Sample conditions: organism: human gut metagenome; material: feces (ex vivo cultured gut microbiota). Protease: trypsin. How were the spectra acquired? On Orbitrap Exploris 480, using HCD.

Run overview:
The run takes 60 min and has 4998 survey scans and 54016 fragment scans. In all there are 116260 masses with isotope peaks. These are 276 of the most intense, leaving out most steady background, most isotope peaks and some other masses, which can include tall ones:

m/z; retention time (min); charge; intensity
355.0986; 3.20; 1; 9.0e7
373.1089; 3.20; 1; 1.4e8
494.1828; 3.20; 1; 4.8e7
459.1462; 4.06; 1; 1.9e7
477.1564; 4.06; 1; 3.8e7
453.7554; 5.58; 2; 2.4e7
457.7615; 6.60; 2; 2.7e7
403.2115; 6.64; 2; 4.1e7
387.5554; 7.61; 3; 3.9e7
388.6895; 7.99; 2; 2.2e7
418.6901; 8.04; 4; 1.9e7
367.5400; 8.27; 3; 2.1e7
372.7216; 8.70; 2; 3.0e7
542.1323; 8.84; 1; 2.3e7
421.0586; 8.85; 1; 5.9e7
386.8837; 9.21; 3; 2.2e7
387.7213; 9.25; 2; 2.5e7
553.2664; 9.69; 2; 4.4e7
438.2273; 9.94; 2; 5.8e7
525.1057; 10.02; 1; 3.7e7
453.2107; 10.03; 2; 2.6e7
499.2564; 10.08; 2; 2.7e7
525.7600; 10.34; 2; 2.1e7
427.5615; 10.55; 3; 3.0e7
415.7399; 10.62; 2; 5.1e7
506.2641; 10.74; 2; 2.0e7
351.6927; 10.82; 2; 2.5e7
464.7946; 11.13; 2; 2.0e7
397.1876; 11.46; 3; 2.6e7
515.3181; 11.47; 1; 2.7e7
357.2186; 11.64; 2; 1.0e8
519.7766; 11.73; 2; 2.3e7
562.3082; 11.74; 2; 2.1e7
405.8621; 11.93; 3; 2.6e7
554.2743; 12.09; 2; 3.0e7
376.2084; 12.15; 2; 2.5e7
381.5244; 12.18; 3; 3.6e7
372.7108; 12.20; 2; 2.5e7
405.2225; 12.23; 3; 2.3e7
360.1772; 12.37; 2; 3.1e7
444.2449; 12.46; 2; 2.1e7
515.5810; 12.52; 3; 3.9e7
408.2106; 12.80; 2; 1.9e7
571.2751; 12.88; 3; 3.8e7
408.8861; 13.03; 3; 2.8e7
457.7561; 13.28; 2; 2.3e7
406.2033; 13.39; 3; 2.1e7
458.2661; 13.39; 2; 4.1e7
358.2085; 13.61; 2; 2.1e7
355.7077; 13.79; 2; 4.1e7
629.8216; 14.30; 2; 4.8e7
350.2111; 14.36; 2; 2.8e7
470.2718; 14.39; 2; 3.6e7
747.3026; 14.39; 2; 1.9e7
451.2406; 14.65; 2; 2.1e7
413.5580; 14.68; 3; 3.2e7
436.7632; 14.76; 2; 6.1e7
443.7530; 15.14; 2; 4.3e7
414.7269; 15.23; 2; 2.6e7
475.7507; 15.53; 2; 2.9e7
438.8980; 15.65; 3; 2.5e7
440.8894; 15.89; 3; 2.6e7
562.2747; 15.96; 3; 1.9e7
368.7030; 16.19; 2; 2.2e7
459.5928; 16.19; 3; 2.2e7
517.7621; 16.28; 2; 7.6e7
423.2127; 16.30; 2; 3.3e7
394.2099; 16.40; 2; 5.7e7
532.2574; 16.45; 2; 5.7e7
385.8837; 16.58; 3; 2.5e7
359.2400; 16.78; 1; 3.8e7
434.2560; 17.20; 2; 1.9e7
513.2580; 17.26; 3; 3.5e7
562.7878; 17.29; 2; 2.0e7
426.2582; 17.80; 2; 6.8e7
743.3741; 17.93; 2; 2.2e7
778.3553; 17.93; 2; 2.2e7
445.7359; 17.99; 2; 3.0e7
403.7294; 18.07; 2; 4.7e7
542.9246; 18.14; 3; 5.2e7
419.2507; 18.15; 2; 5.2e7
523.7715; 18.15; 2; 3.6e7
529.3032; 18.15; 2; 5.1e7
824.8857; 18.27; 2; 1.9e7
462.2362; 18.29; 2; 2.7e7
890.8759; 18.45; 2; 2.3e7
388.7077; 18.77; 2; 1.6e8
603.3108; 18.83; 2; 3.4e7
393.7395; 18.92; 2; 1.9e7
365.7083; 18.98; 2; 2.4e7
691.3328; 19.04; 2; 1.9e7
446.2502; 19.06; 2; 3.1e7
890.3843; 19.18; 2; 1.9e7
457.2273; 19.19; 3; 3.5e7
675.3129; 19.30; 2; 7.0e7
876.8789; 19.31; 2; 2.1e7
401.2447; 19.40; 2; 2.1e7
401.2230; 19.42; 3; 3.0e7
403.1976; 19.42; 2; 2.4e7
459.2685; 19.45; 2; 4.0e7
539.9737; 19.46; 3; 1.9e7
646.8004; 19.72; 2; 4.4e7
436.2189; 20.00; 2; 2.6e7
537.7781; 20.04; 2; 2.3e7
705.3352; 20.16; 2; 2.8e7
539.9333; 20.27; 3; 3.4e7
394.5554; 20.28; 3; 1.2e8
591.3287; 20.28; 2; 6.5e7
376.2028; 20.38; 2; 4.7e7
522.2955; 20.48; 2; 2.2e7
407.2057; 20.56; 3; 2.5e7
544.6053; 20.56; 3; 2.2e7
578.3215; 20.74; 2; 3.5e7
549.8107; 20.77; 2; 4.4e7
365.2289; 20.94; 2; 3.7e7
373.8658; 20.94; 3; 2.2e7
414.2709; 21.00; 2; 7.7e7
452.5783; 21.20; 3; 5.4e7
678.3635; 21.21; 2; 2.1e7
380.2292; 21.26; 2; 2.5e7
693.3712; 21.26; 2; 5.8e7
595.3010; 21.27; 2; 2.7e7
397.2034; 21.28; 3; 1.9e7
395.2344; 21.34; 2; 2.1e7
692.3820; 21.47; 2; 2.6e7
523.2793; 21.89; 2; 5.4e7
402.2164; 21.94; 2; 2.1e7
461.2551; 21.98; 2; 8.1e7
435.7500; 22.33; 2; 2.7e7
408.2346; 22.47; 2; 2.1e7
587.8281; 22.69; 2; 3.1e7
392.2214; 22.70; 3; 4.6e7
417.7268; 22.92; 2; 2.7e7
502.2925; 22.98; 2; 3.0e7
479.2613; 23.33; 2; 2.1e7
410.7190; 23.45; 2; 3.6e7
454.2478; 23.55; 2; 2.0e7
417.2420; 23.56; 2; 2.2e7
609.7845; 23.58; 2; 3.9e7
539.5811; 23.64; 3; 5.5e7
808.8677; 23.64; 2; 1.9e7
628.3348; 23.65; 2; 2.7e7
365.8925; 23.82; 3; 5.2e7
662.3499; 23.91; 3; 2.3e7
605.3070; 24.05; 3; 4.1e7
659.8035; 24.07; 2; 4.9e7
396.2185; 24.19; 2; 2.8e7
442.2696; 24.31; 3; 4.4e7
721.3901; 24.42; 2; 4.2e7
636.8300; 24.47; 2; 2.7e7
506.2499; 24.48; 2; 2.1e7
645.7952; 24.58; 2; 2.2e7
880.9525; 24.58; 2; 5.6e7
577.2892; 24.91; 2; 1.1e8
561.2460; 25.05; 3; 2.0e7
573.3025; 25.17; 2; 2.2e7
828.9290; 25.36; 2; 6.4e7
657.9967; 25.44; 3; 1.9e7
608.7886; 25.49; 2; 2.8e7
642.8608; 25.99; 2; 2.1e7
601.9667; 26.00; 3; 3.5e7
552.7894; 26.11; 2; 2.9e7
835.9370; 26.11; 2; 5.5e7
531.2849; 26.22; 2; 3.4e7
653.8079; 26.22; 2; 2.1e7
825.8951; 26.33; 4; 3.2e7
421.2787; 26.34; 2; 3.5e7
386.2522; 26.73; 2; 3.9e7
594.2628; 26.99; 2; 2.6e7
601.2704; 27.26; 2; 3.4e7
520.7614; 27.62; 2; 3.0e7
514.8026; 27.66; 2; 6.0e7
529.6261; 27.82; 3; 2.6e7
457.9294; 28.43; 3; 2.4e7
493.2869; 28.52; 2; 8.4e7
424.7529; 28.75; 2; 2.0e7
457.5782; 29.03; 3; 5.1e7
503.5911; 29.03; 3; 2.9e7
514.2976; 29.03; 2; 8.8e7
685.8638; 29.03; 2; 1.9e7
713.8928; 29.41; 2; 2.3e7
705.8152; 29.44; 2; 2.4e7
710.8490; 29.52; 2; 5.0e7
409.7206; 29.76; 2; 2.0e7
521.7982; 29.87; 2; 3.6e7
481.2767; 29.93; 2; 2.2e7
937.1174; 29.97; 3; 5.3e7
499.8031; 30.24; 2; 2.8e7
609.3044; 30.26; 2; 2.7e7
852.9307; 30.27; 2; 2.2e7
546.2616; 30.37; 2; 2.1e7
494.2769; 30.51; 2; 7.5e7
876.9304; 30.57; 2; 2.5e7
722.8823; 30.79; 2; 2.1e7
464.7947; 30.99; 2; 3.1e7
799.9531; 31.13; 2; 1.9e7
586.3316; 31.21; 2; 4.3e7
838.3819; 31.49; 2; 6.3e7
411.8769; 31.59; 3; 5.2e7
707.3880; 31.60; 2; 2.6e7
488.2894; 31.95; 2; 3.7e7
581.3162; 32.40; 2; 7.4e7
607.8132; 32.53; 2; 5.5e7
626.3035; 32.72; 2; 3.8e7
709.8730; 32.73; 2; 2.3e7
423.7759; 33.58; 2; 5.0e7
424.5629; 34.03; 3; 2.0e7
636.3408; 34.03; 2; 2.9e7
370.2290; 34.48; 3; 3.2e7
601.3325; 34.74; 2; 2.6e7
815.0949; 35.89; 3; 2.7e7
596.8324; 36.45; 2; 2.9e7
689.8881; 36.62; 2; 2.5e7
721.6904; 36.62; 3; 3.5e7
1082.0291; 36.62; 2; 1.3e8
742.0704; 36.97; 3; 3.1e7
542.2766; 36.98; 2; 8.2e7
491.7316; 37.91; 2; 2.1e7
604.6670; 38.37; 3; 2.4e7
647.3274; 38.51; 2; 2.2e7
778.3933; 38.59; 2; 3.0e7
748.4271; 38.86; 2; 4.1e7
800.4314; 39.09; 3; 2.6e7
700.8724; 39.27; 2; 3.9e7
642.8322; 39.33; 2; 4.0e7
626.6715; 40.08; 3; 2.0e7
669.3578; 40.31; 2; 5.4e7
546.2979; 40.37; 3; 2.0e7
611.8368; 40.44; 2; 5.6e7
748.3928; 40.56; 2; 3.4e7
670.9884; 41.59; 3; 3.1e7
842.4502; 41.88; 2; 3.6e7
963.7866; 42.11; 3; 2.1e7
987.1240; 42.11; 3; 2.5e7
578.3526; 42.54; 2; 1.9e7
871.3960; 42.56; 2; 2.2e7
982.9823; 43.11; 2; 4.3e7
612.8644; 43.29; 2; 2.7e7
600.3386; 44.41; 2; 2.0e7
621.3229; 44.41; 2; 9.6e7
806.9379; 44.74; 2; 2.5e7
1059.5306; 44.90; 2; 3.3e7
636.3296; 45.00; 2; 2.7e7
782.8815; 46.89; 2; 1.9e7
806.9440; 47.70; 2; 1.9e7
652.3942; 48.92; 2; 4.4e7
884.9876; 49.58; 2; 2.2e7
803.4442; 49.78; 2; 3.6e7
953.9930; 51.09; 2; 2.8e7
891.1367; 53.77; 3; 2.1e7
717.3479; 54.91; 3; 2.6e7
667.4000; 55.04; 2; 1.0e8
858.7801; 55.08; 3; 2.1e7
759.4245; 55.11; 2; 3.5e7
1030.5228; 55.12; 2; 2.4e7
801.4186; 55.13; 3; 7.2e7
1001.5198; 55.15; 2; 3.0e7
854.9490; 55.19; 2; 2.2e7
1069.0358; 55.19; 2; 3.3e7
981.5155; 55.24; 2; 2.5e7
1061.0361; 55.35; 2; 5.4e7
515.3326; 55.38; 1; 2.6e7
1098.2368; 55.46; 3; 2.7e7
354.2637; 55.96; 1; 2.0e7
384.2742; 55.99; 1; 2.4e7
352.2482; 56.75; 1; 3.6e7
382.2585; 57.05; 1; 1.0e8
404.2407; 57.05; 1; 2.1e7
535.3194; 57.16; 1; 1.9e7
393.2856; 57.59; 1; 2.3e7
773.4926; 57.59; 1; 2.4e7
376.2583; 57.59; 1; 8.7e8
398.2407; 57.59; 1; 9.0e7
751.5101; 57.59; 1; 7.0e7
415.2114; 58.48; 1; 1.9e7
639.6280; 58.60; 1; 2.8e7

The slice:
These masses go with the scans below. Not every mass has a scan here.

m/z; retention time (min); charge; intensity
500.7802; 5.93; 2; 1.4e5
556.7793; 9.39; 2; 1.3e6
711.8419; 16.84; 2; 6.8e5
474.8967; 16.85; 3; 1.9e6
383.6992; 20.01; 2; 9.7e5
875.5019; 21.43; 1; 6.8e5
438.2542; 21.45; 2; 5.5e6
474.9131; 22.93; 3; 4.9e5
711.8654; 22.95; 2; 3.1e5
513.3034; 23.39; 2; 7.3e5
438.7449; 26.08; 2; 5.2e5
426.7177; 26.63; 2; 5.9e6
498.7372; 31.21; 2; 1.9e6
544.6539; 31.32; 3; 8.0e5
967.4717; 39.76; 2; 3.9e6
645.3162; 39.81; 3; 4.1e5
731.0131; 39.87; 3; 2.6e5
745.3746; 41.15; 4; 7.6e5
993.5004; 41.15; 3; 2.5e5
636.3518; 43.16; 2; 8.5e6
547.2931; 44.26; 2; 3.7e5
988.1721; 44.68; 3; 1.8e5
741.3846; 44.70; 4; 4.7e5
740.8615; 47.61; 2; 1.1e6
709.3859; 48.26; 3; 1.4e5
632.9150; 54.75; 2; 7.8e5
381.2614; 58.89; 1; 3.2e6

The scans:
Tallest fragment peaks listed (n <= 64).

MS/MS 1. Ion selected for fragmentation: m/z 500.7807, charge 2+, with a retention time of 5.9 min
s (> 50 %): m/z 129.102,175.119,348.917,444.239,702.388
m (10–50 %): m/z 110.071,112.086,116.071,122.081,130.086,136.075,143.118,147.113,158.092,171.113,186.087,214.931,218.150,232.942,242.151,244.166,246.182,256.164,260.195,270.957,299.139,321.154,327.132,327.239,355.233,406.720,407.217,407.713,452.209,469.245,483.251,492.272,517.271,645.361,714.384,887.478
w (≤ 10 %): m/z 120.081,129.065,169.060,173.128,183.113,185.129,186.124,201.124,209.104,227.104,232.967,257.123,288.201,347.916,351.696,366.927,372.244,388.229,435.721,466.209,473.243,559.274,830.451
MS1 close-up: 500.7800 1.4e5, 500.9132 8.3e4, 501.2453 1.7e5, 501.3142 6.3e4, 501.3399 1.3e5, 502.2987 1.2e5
Explained peaks:
  175.119 y1 +R
  388.229 y3 +NV
  517.271 y4 +E
  645.361 y5 +K
  702.388 y6 +G
  351.696 y6^2
  830.451 y7 +Q
  887.478 y8 +G
  444.239 y8^2
  171.113 b2 +LG
  158.092 y1-17
  406.720 y7-18^2
  407.217 y7-17^2
  435.721 y8-17^2
  143.118 a2
  492.272 p-17^2
  112.086 imm. R-17
Best match: LGQGKENVR
Probability: 98%
Other candidates: n/a

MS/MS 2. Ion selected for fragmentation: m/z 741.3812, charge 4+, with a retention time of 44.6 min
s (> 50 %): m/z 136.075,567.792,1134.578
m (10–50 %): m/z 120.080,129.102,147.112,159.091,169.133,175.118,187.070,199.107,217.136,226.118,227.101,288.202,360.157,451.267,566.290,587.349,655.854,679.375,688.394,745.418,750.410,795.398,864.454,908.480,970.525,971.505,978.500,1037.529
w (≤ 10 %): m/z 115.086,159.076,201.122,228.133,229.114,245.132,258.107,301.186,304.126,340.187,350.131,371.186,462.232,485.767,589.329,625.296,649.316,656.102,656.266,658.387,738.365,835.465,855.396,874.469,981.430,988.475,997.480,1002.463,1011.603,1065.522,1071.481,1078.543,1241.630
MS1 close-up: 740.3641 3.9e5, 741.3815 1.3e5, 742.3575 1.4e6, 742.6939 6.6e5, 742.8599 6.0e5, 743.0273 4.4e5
Explained peaks:
  175.118 y1 +R
  288.202 y2 +L
  587.349 y5 +AID
  658.387 y6 +A
  745.418 y7 +S
  970.525 y9 +PQ
  485.767 y9^2
  245.132 b2 +LM
  360.157 b3 +D
  655.854 b11-18^2
  988.475 b16-17^2
  217.136 a2
  136.075 imm. Y
  159.091 imm. W
Best match: LMDLSINKNWIDKEEYPQSAAIDLR
Probability: 90%
Other candidates: n/a
Likely co-fragmented peptide: EGYPEIGLYWEK (2+), giving y1 147.112, b2 187.070, b3 350.131, y3 462.232, y4 625.296, y6 795.398, y7 908.480, y8 1037.529, y9 1134.578

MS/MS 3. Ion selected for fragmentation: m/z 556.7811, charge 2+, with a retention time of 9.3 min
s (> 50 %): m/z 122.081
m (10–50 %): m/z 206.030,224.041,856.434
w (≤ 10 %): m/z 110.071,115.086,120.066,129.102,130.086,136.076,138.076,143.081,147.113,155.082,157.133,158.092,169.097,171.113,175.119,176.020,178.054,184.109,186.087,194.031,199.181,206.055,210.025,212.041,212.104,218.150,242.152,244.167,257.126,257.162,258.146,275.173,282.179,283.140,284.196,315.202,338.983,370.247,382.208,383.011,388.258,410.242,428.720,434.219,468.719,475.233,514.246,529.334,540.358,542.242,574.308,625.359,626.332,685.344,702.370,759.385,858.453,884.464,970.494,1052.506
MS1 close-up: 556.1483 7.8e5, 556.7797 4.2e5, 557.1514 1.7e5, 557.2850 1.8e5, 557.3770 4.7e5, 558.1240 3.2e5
Explained peaks:
  147.113 y1 +K
  218.150 y2 +A
  315.202 y3 +P
  475.233 y4 +C[Carbamidomethyl]
  574.308 y5 +V
  702.370 y6 +Q
  759.385 y7 +G
  856.434 y8 +P
  428.720 y8^2
  970.494 y9 +N
  143.081 b2 +AA
  257.126 b3 +N
  129.102 y1-18
  130.086 y1-17
  685.344 y6-17
  115.086 a2
  283.140 int ANP
  382.208 int PGQV
  542.242 int PGQVC[Carbamidomethyl]
Best match: AANPGQVC[Carbamidomethyl]PAK
Probability: 99%
Other candidates: n/a

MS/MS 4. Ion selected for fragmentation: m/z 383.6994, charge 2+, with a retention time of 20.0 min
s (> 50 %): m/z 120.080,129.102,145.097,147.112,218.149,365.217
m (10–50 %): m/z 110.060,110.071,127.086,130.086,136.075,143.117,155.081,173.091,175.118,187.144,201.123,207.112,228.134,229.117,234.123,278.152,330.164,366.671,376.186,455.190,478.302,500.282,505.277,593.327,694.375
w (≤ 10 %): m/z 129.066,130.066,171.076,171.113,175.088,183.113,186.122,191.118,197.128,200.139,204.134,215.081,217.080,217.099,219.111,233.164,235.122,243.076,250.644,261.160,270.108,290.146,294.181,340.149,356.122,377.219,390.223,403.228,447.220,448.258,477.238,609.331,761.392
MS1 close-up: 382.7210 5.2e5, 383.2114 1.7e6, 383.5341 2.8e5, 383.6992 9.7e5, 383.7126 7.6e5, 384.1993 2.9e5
Explained peaks:
  147.112 y1 +K
  278.152 y2 +M
  377.219 y3 +V
  448.258 y4 +A
  505.277 y5 +G
  129.102 y1-18
  130.086 y1-17
  234.123 a2
  228.134 int GAV
  120.080 imm. F
Best match: NFGAVMK
Probability: 85%
Other candidates: something unlisted - 15%

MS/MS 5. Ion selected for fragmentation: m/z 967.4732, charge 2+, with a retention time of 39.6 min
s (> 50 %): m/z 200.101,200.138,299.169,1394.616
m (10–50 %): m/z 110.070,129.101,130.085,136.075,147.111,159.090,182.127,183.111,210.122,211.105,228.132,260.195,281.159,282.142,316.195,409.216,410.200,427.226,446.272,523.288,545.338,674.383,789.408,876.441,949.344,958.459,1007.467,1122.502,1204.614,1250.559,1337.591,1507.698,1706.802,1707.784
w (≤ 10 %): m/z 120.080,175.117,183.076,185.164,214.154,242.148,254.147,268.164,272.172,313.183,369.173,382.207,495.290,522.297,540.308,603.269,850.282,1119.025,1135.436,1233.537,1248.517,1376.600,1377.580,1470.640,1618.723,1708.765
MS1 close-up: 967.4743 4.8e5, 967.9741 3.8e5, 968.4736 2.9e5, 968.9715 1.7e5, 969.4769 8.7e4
Explained peaks:
  147.111 y1 +K
  260.195 y2 +L
  446.272 y3 +W
  545.338 y4 +V
  674.383 y5 +E
  789.408 y6 +D
  876.441 y7 +S
  1007.467 y8 +M
  1122.502 y9 +D
  1250.559 y10 +Q
  1337.591 y11 +S
  1394.616 y12 +G
  1507.698 y13 +I
  1706.802 y15 +AQ
  228.132 b2 +QV
  299.169 b3 +A
  427.226 b4 +Q
  540.308 b5 +I
  129.101 y1-18
  130.085 y1-17
  1233.537 y10-17
  1376.600 y12-18
  1377.580 y12-17
  1618.723 y14-17
  210.122 b2-18
  211.105 b2-17
  281.159 b3-18
  282.142 b3-17
  409.216 b4-18
  410.200 b4-17
  522.297 b5-18
  523.288 b5-17
  1470.640 b14-18
  200.138 a2
  958.459 p-18^2
  200.101 int AQ
  214.154 int QI-28
  242.148 int QI
  313.183 int AQI
  159.090 imm. W
Best match: QVAQIGSQDMSDEVWLK
Probability: 99%
Other candidates: n/a

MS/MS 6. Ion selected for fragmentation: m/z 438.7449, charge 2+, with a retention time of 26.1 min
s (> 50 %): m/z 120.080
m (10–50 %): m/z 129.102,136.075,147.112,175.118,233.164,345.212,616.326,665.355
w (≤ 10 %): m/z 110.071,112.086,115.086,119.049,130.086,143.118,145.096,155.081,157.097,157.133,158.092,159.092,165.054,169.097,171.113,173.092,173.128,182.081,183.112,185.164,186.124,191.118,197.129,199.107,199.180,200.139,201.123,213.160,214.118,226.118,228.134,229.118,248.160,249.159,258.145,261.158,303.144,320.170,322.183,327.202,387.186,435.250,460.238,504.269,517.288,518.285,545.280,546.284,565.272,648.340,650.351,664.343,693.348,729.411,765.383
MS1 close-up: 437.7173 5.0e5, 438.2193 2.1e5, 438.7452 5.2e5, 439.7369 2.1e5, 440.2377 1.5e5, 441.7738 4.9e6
Explained peaks: -
Best match: no confident match

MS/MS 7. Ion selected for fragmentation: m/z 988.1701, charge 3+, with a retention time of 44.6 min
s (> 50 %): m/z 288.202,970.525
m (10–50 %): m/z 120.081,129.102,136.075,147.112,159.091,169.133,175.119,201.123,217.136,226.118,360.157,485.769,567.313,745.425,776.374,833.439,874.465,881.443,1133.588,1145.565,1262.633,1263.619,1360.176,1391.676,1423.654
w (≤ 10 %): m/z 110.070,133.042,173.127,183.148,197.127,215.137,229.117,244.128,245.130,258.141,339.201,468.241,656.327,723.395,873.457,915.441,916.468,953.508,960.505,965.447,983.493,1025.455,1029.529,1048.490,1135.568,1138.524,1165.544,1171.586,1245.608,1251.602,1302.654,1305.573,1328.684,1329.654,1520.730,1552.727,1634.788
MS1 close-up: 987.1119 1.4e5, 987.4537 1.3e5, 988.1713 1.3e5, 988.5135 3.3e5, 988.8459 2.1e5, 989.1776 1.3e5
Same neutral mass as scan 2, at another charge and at about the same time. Recurring here: that scan's b2, b3, y1, y2, y7, y9 and y9^2.
Explained peaks:
  175.119 y1 +R
  288.202 y2 +L
  745.425 y7
  970.525 y9 +PQ
  485.769 y9^2
  1133.588 y10 +Y
  1262.633 y11 +E
  1391.676 y12 +E
  1634.788 y14 +DK
  1145.565 y19^2
  245.130 b2 +LM
  360.157 b3 +D
  1029.529 b9
  1328.684 b11 +WI
  915.441 b15^2
  953.508 y9-17
  1245.608 y11-17
  656.327 b11-17^2
  1329.654 b23-17^2
  217.136 a2
  173.127 int LS-28
  201.123 int LS
  226.118 int PQ
  229.117 int DL
  244.128 int DK
  258.141 int KE
  136.075 imm. Y
  159.091 imm. W
Best match: LMDLSINKNWIDKEEYPQSAAIDLR
Probability: 99%
Other candidates: n/a

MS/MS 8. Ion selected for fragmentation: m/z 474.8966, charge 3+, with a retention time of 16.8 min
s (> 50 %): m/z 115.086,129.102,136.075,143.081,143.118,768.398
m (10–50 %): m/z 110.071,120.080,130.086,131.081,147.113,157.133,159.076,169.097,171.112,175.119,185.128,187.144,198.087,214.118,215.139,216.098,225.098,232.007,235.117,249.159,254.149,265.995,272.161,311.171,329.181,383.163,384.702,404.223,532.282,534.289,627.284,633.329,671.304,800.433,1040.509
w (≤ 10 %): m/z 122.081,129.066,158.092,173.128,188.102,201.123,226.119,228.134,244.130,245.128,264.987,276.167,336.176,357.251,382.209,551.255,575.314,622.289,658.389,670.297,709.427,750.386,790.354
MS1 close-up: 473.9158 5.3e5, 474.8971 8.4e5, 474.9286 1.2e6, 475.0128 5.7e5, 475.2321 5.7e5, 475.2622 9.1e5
Explained peaks:
  175.119 y1 +R
  276.167 y2 +T
  404.223 y3 +Q
  532.282 y5 +GA
  633.329 y6 +T
  1040.509 y9 +PFY
  159.076 b2 +SA
  383.163 b4 +SH
  627.284 b6 +PF
  790.354 b7 +Y
  158.092 y1-17
  131.081 a2
  110.071 imm. H
  120.080 imm. F
  136.075 imm. Y
Best match: SASHPFYTGAQTR
Probability: 99%
Other candidates: n/a

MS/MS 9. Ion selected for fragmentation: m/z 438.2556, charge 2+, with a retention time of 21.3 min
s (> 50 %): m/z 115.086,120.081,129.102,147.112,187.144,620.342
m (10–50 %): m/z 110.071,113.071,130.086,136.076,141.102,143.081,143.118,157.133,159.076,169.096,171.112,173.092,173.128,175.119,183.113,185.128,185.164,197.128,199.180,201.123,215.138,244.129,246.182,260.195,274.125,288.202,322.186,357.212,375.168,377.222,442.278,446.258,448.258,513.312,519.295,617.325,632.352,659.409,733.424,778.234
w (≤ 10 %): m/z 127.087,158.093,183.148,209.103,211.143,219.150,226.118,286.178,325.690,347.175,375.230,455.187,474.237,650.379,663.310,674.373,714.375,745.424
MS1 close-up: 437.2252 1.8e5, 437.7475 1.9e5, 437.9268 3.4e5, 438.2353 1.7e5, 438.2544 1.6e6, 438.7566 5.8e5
Explained peaks:
  147.112 y1 +K
  246.182 y2 +V
  377.222 y3 +M
  448.258 y4 +A
  519.295 y5 +A
  620.342 y6 +T
  733.424 y7 +I
  143.081 b2 +AA
  357.212 b4 +IT
  129.102 y1-18
  130.086 y1-17
  115.086 a2
  226.118 int TAA-18
  244.129 int TAA
  286.178 int AIT
  375.168 int TAAM
Best match: AAITAAMVK
Probability: 99%
Other candidates: n/a

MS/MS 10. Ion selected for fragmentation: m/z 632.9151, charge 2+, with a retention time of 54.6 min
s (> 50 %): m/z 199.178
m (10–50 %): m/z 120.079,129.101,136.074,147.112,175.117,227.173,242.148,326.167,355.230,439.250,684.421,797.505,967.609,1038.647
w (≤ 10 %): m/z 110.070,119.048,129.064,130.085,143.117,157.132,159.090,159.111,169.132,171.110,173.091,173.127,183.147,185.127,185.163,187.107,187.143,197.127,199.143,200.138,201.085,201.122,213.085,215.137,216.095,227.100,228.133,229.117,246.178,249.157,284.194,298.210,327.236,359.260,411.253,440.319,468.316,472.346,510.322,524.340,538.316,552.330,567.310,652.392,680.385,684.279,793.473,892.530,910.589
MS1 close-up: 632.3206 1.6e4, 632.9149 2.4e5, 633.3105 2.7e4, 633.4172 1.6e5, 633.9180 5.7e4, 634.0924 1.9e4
Explained peaks:
  147.112 y1 +K
  246.178 y2 +V
  359.260 y3 +L
  472.346 y4 +L
  684.421 y6 +PD
  797.505 y7 +L
  910.589 y8 +I
  967.609 y9 +G
  1038.647 y10 +A
  227.173 b2 +LI
  298.210 b3 +A
  355.230 b4 +G
  468.316 b5 +I
  793.473 b8 +LPD
  129.101 y1-18
  130.085 y1-17
  199.178 a2
  327.236 a4
  440.319 a5
  129.064 int AG
  143.117 int GI-28
  157.132 int IA-28
  171.110 int GI
  185.127 int IA
  201.122 int DL-28
  213.085 int PD
  229.117 int DL
  242.148 int IAG
  284.194 int GIL
  326.167 int LPD
  439.250 int ILPD
  538.316 int PDLLV
Best match: LIAGILPDLLVK
Probability: 99%
Other candidates: n/a

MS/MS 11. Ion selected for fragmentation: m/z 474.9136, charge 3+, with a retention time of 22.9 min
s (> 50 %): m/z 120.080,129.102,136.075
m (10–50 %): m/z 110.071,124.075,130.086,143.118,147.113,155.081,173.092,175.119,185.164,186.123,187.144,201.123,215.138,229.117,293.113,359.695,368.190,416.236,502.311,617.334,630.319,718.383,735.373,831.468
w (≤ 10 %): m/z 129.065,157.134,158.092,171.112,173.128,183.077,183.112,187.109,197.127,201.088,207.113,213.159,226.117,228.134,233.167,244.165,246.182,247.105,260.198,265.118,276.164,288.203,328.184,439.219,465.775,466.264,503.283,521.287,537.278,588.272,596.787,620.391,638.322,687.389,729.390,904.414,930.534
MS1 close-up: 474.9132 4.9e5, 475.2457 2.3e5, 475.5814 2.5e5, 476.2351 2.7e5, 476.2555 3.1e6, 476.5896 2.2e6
Explained peaks:
  175.119 y1 +R
  502.311 y4 +AQK
  617.334 y5 +D
  718.383 y6 +T
  359.695 y6^2
  831.468 y7 +L
  416.236 y7^2
  930.534 y8 +V
  465.775 y8^2
  201.088 b2 +EA
  158.092 y1-17
  521.287 y9-18^2
  183.077 b2-18
  173.092 a2
  136.075 imm. Y
Best match: EAYEVLTDAQKR
Probability: 99%
Other candidates: n/a

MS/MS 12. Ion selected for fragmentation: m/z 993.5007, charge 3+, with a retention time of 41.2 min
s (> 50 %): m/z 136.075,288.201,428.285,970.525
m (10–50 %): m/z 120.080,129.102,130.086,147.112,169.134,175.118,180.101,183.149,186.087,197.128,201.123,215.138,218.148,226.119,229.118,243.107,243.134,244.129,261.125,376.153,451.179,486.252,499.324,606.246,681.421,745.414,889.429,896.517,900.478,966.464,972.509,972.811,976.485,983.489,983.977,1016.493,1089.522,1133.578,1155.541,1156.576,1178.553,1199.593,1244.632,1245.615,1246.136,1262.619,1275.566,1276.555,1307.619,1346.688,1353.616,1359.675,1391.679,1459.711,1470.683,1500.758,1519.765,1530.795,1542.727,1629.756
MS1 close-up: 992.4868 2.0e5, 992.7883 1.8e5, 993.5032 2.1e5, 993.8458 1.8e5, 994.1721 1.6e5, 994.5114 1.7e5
Against scan 2, this peptide measures about 15.98 Da heavier. Shared peaks include scan 2's y1, y2, y7 and y9.
Explained peaks:
  175.118 y1 +R
  288.201 y2 +L
  745.414 y7
  970.525 y9 +PQ
  1133.578 y10 +Y
  1262.619 y11 +E
  1391.679 y12 +E
  1519.765 y13 +K
  1245.615 y21^2
  1359.675 y23^2 +DL
  261.125 b2 +LM[Oxidation]
  376.153 b3 +D
  1459.711 b12
  1244.632 y11-18
  197.128 b2-64
  486.252 int IDKE
  136.075 imm. Y
Best match: LM[Oxidation]DLSINKNWIDKEEYPQSAAIDLR
Probability: 90%
Other candidates: n/a

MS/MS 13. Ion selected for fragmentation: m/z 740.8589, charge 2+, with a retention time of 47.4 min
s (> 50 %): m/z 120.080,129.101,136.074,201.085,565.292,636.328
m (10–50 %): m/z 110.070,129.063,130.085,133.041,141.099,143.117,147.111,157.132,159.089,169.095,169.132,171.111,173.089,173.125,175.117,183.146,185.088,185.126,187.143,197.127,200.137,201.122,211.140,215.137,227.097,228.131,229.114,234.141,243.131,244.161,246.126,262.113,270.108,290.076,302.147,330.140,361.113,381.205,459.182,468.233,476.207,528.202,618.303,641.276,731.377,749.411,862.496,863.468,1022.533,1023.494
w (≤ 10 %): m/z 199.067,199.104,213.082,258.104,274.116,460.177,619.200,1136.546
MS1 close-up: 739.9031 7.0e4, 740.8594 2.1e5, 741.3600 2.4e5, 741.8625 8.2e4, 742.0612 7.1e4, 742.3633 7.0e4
Explained peaks:
  147.111 y1 +K
  234.141 y2 +S
  381.205 y3 +F
  565.292 y5 +PS
  636.328 y6 +A
  749.411 y7 +I
  862.496 y8 +I
  330.140 b3 +[Gln->pyro-Glu]-QFA
  459.182 b4 +E
  129.101 y1-18
  130.085 y1-17
  302.147 a3
  361.113 int AEC[Carbamidomethyl]
  120.080 imm. F
  133.041 imm. C(cam)
Best match: [Gln->pyro-Glu]-QFAEC[Carbamidomethyl]IIAPSFSK
Probability: 99%
Other candidates: n/a

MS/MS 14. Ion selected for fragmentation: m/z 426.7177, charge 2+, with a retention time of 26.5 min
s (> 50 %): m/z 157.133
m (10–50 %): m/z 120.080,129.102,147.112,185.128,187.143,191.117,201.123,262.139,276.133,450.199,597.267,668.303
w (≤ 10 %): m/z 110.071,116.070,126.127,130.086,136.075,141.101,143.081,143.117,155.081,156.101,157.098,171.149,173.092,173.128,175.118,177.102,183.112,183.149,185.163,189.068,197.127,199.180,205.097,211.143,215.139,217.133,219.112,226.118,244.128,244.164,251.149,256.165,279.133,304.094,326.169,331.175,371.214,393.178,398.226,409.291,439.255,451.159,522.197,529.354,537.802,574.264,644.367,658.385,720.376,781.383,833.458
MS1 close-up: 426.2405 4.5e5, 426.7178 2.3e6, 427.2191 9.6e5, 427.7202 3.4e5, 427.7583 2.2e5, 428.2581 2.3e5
Explained peaks:
  147.112 y1 +K
  262.139 y2 +D
  393.178 y3 +M
  450.199 y4 +G
  597.267 y5 +F
  668.303 y6 +A
  781.383 y7 +L
  185.128 b2 +AL
  256.165 b3 +A
  129.102 y1-18
  130.086 y1-17
  244.128 y2-18
  157.133 a2
  177.102 int FG-28
  189.068 int GM
  191.117 int AF-28
  205.097 int FG
  219.112 int AF
  276.133 int AFG
  304.094 int GMD
  451.159 int FGMD
  120.080 imm. F
Best match: ALAFGMDK
Probability: 99%
Other candidates: n/a

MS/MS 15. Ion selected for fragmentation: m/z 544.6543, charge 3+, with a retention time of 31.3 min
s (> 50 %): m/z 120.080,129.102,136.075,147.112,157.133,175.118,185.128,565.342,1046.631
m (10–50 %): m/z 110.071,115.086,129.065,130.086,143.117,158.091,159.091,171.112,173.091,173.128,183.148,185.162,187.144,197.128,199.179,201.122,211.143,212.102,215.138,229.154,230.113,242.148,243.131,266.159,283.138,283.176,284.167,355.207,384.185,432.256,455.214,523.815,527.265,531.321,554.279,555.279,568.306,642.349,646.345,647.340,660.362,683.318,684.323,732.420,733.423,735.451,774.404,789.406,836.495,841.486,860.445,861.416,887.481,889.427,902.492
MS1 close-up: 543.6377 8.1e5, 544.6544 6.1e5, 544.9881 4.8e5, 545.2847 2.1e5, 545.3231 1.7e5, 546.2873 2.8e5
Explained peaks:
  147.112 y1 +K
  284.167 y2 +H
  355.207 y3 +A
  565.342 y5 +PI
  283.176 y5^2
  735.451 y7 +GI
  836.495 y8 +T
  1046.631 y10 +PL
  523.815 y10^2
  185.128 b2 +IA
  129.102 y1-18
  130.086 y1-17
  266.159 y2-18
  568.306 b7-18
  157.133 a2
  212.102 int AGT-18
  230.113 int AGT
  110.071 imm. H
Best match: IAAGTATPLTGIPIAHK
Probability: 99%
Other candidates: n/a

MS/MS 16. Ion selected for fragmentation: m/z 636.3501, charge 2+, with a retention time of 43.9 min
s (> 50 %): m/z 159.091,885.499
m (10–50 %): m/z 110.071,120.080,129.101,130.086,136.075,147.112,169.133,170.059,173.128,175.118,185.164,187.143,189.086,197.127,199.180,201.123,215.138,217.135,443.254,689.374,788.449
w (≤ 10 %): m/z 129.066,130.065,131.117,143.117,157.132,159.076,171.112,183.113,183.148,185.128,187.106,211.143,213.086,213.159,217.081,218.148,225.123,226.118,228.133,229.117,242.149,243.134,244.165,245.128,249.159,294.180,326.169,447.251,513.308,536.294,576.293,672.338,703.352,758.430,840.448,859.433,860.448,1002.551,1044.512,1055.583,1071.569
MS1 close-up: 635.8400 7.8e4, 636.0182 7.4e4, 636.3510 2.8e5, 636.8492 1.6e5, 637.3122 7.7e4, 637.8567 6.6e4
Explained peaks:
  147.112 y1 +K
  447.251 y4 +QAT
  576.293 y5 +E
  689.374 y6 +L
  788.449 y7 +V
  885.499 y8 +P
  443.254 y8^2
  1071.569 y9 +W
  536.294 y9^2
  201.123 b2 +SI
  129.101 y1-18
  130.086 y1-17
  183.113 b2-18
  173.128 a2
  159.091 imm. W
Best match: SIWPVLEQATK
Probability: 99%
Other candidates: n/a

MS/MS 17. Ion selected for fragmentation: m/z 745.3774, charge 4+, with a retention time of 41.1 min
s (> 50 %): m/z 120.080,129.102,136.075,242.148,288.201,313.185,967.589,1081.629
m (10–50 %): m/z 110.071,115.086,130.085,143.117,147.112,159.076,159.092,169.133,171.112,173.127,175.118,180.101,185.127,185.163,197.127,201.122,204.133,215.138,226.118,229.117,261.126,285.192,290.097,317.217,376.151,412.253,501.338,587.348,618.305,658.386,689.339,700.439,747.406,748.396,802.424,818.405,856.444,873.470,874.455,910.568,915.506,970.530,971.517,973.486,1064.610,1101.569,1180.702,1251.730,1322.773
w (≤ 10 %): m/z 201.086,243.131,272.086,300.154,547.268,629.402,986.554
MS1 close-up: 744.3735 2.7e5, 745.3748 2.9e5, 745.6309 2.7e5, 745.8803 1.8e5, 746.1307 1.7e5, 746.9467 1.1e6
The same neutral mass as scan 12, at another charge and at about the same time. Recurring here: that scan's b2, b3, y1, y2 and y9.
Explained peaks:
  175.118 y1 +R
  288.201 y2 +L
  587.348 y5 +AID
  658.386 y6 +A
  873.470 y8 +QS
  970.530 y9 +P
  261.126 b2 +LM[Oxidation]
  376.151 b3 +D
  856.444 y8-17
  197.127 b2-64
  300.154 int AID
  136.075 imm. Y
  159.092 imm. W
Best match: LM[Oxidation]DLSINKNWIDKEEYPQSAAIDLR
Probability: 90%
Other candidates: n/a

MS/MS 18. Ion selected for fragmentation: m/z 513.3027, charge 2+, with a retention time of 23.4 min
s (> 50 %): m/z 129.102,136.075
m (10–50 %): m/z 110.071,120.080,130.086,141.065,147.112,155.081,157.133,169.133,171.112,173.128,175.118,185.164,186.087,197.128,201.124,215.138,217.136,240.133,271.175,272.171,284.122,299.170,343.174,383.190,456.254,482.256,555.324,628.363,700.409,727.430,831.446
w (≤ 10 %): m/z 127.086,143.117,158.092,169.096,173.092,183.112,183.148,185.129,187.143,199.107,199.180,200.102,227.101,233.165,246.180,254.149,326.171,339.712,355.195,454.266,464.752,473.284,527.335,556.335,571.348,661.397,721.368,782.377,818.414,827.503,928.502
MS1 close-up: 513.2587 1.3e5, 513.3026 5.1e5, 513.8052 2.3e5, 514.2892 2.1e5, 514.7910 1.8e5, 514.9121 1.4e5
Explained peaks:
  147.112 y1 +K
  246.180 y2 +V
  571.348 y5 +PEV
  628.363 y6 +G
  727.430 y7 +V
  186.087 b3 +GGA
  299.170 b4 +L
  129.102 y1-18
  130.086 y1-17
  158.092 a3
  271.175 a4
  254.149 int VGP
  284.122 int GPE
  326.171 int PEV
  383.190 int VGPE
Best match: GGALVGPEVVK
Probability: 99%
Other candidates: n/a

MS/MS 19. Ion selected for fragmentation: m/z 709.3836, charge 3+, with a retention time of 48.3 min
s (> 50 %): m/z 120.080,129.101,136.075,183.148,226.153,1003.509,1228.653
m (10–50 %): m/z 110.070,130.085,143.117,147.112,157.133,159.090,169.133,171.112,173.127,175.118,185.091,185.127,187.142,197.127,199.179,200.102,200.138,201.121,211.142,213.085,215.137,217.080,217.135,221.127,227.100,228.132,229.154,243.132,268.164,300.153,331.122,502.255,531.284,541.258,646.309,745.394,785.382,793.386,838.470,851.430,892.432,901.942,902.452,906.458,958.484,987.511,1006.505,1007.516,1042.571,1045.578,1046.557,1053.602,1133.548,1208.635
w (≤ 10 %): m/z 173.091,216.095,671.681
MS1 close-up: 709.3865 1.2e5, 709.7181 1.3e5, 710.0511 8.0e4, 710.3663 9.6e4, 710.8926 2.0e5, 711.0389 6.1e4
Explained peaks:
  175.118 y1 +R
  531.284 y4 +NIE
  646.309 y5 +D
  793.386 y6 +F
  906.458 y7 +L
  1003.509 y8 +P
  502.255 y8^2
  1228.653 y10 +PK
  851.430 y14^2
  901.942 y15^2 +T
  958.484 y16^2 +L
  671.681 y17^3 +P
  211.142 b2 +LP
  785.382 b7
  183.148 a2
  331.122 int TND
  541.258 int PLTND
  120.080 imm. F
Best match: LPLTNDMLPKPLFDNIER
Probability: 99%
Other candidates: n/a

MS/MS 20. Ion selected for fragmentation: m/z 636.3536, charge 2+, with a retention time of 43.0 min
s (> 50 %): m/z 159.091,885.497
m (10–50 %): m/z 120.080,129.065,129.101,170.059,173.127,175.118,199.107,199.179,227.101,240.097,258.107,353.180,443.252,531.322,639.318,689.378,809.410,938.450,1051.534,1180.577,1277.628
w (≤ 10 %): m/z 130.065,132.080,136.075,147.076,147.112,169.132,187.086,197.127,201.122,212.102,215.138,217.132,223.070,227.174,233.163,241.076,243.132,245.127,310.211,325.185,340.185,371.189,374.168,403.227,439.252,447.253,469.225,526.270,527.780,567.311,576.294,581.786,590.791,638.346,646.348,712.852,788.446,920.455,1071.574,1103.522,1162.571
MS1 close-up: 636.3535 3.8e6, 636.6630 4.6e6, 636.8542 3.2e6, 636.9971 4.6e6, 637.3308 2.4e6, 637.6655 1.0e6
The same precursor as scan 16. Recurring here: scan 16's y1, y4, y5, y6, y7, y8, y8^2 and y9.
Explained peaks:
  147.112 y1 +K
  447.253 y4 +QAT
  576.294 y5 +E
  689.378 y6 +L
  788.446 y7 +V
  885.497 y8 +P
  443.252 y8^2
  1071.574 y9 +W
  201.122 b2 +SI
  129.101 y1-18
  527.780 y9-17^2
  173.127 a2
  310.211 int PVL
  439.252 int PVLE
  567.311 int PVLEQ
  638.346 int PVLEQA
  159.091 imm. W
Best match: SIWPVLEQATK
Probability: 99%
Other candidates: n/a
Likely co-fragmented peptide: EQIIFPEIEYDKIDR (3+), giving y1 175.118, b2 258.107, b3 371.189, y3 403.227, y4 531.322, y5 646.348, y6 809.410, y7 938.450, y8 1051.534, y9 1180.577, y10 1277.628

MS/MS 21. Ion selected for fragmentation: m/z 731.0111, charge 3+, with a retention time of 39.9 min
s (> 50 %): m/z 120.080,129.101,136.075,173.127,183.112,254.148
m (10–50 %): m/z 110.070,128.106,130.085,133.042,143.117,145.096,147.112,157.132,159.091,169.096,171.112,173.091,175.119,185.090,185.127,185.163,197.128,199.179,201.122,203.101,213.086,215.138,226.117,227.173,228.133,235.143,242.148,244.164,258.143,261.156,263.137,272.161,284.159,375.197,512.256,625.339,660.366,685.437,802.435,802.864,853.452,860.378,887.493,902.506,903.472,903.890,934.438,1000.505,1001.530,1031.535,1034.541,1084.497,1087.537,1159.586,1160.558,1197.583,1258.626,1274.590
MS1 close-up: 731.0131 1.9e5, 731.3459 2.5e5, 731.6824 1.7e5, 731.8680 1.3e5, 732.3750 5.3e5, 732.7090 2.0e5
Explained peaks:
  147.112 y1 +K
  261.156 y2 +N
  375.197 y3 +N
  512.256 y4 +H
  625.339 y5 +L
  853.452 y7 +DL
  1000.505 y8 +F
  1160.558 y9 +C[Carbamidomethyl]
  1274.590 y10 +N
  802.864 y13^2 +GC[Carbamidomethyl]L
  860.378 y14^2 +N[Deamidated]
  903.890 y15^2 +S
  201.122 b2 +VT
  272.161 b3 +A
  129.101 y1-18
  130.085 y1-17
  183.112 b2-18
  254.148 b3-18
  173.127 a2
  244.164 a3
  110.070 imm. H
  120.080 imm. F
  133.042 imm. C(cam)
Best match: VTALSN[Deamidated]GC[Carbamidomethyl]LNC[Carbamidomethyl]FDLLHNNK
Probability: 99%
Other candidates: n/a

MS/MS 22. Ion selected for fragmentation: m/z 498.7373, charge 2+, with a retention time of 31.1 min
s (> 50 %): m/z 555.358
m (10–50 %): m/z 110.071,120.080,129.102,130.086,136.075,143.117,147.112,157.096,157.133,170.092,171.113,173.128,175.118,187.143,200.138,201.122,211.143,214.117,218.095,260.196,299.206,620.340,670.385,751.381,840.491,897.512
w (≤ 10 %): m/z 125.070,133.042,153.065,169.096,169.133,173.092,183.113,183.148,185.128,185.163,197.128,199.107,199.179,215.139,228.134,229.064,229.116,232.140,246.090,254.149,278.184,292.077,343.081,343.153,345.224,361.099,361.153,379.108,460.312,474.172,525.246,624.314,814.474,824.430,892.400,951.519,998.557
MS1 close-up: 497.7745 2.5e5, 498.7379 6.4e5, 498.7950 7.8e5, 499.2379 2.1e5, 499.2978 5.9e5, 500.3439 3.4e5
Explained peaks:
  147.112 y1 +K
  260.196 y2 +I
  460.312 y4 +SL
  620.340 y5 +C[Carbamidomethyl]
  751.381 y6 +M
  246.090 b2 +NM
  129.102 y1-18
  130.086 y1-17
  229.064 b2-17
  218.095 a2
  133.042 imm. C(cam)
Best match: NMMC[Carbamidomethyl]SLIK
Probability: 99%
Other candidates: n/a
Likely co-fragmented peptide: VGGIDPLIGR (2+), giving b2 157.096, y1 175.118, b3 214.117, y2 232.140, y3 345.224, y5 555.358, y6 670.385, y8 840.491, y9 897.512

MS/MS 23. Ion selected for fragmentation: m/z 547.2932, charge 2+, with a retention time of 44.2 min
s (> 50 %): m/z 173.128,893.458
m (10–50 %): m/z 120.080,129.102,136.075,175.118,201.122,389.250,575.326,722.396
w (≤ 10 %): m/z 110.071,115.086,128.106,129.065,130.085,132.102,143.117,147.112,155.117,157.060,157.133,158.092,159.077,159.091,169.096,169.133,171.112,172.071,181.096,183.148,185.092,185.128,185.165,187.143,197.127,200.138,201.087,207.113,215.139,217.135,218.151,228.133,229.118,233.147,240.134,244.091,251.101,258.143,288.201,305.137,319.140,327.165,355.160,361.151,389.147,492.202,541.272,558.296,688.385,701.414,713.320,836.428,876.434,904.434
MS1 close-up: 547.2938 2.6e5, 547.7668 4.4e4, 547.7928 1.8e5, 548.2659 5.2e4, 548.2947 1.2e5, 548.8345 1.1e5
Explained peaks:
  175.118 y1 +R
  288.201 y2 +I
  389.250 y3 +T
  575.326 y4 +W
  722.396 y5 +F
  836.428 y6 +N
  893.458 y7 +G
  201.122 b2 +SL
  258.143 b3 +G
  158.092 y1-17
  558.296 y4-17
  876.434 y7-17
  240.134 b3-18
  355.160 b4-17
  173.128 a2
  143.117 int LG-28
  171.112 int LG
  172.071 int GN
  187.143 int TI-28
  197.127 int TI-18
  215.139 int TI
  319.140 int GNF
  120.080 imm. F
  159.091 imm. W
Best match: SLGNFWTIR
Probability: 99%
Other candidates: n/a

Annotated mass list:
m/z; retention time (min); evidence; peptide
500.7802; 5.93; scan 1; LGQGKENVR
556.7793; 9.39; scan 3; AANPGQVC[Carbamidomethyl]PAK
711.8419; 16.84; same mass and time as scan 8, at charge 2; SASHPFYTGAQTR
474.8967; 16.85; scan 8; SASHPFYTGAQTR
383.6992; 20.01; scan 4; NFGAVMK
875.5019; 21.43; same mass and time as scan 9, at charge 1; AAITAAMVK
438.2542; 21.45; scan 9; AAITAAMVK
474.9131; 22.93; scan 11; EAYEVLTDAQKR
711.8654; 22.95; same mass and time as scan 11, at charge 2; EAYEVLTDAQKR
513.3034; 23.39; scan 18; GGALVGPEVVK
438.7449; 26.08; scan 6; unknown
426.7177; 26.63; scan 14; ALAFGMDK
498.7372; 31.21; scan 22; NMMC[Carbamidomethyl]SLIK
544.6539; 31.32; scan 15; IAAGTATPLTGIPIAHK
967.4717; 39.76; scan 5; QVAQIGSQDMSDEVWLK
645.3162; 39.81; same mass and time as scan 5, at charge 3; QVAQIGSQDMSDEVWLK
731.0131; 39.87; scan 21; VTALSN[Deamidated]GC[Carbamidomethyl]LNC[Carbamidomethyl]FDLLHNNK
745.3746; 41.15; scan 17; LM[Oxidation]DLSINKNWIDKEEYPQSAAIDLR
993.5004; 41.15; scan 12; LM[Oxidation]DLSINKNWIDKEEYPQSAAIDLR
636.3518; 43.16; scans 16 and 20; SIWPVLEQATK
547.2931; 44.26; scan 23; SLGNFWTIR
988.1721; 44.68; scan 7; LMDLSINKNWIDKEEYPQSAAIDLR
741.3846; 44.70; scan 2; LMDLSINKNWIDKEEYPQSAAIDLR
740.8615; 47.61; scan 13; [Gln->pyro-Glu]-QFAEC[Carbamidomethyl]IIAPSFSK
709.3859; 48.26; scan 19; LPLTNDMLPKPLFDNIER
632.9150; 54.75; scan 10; LIAGILPDLLVK
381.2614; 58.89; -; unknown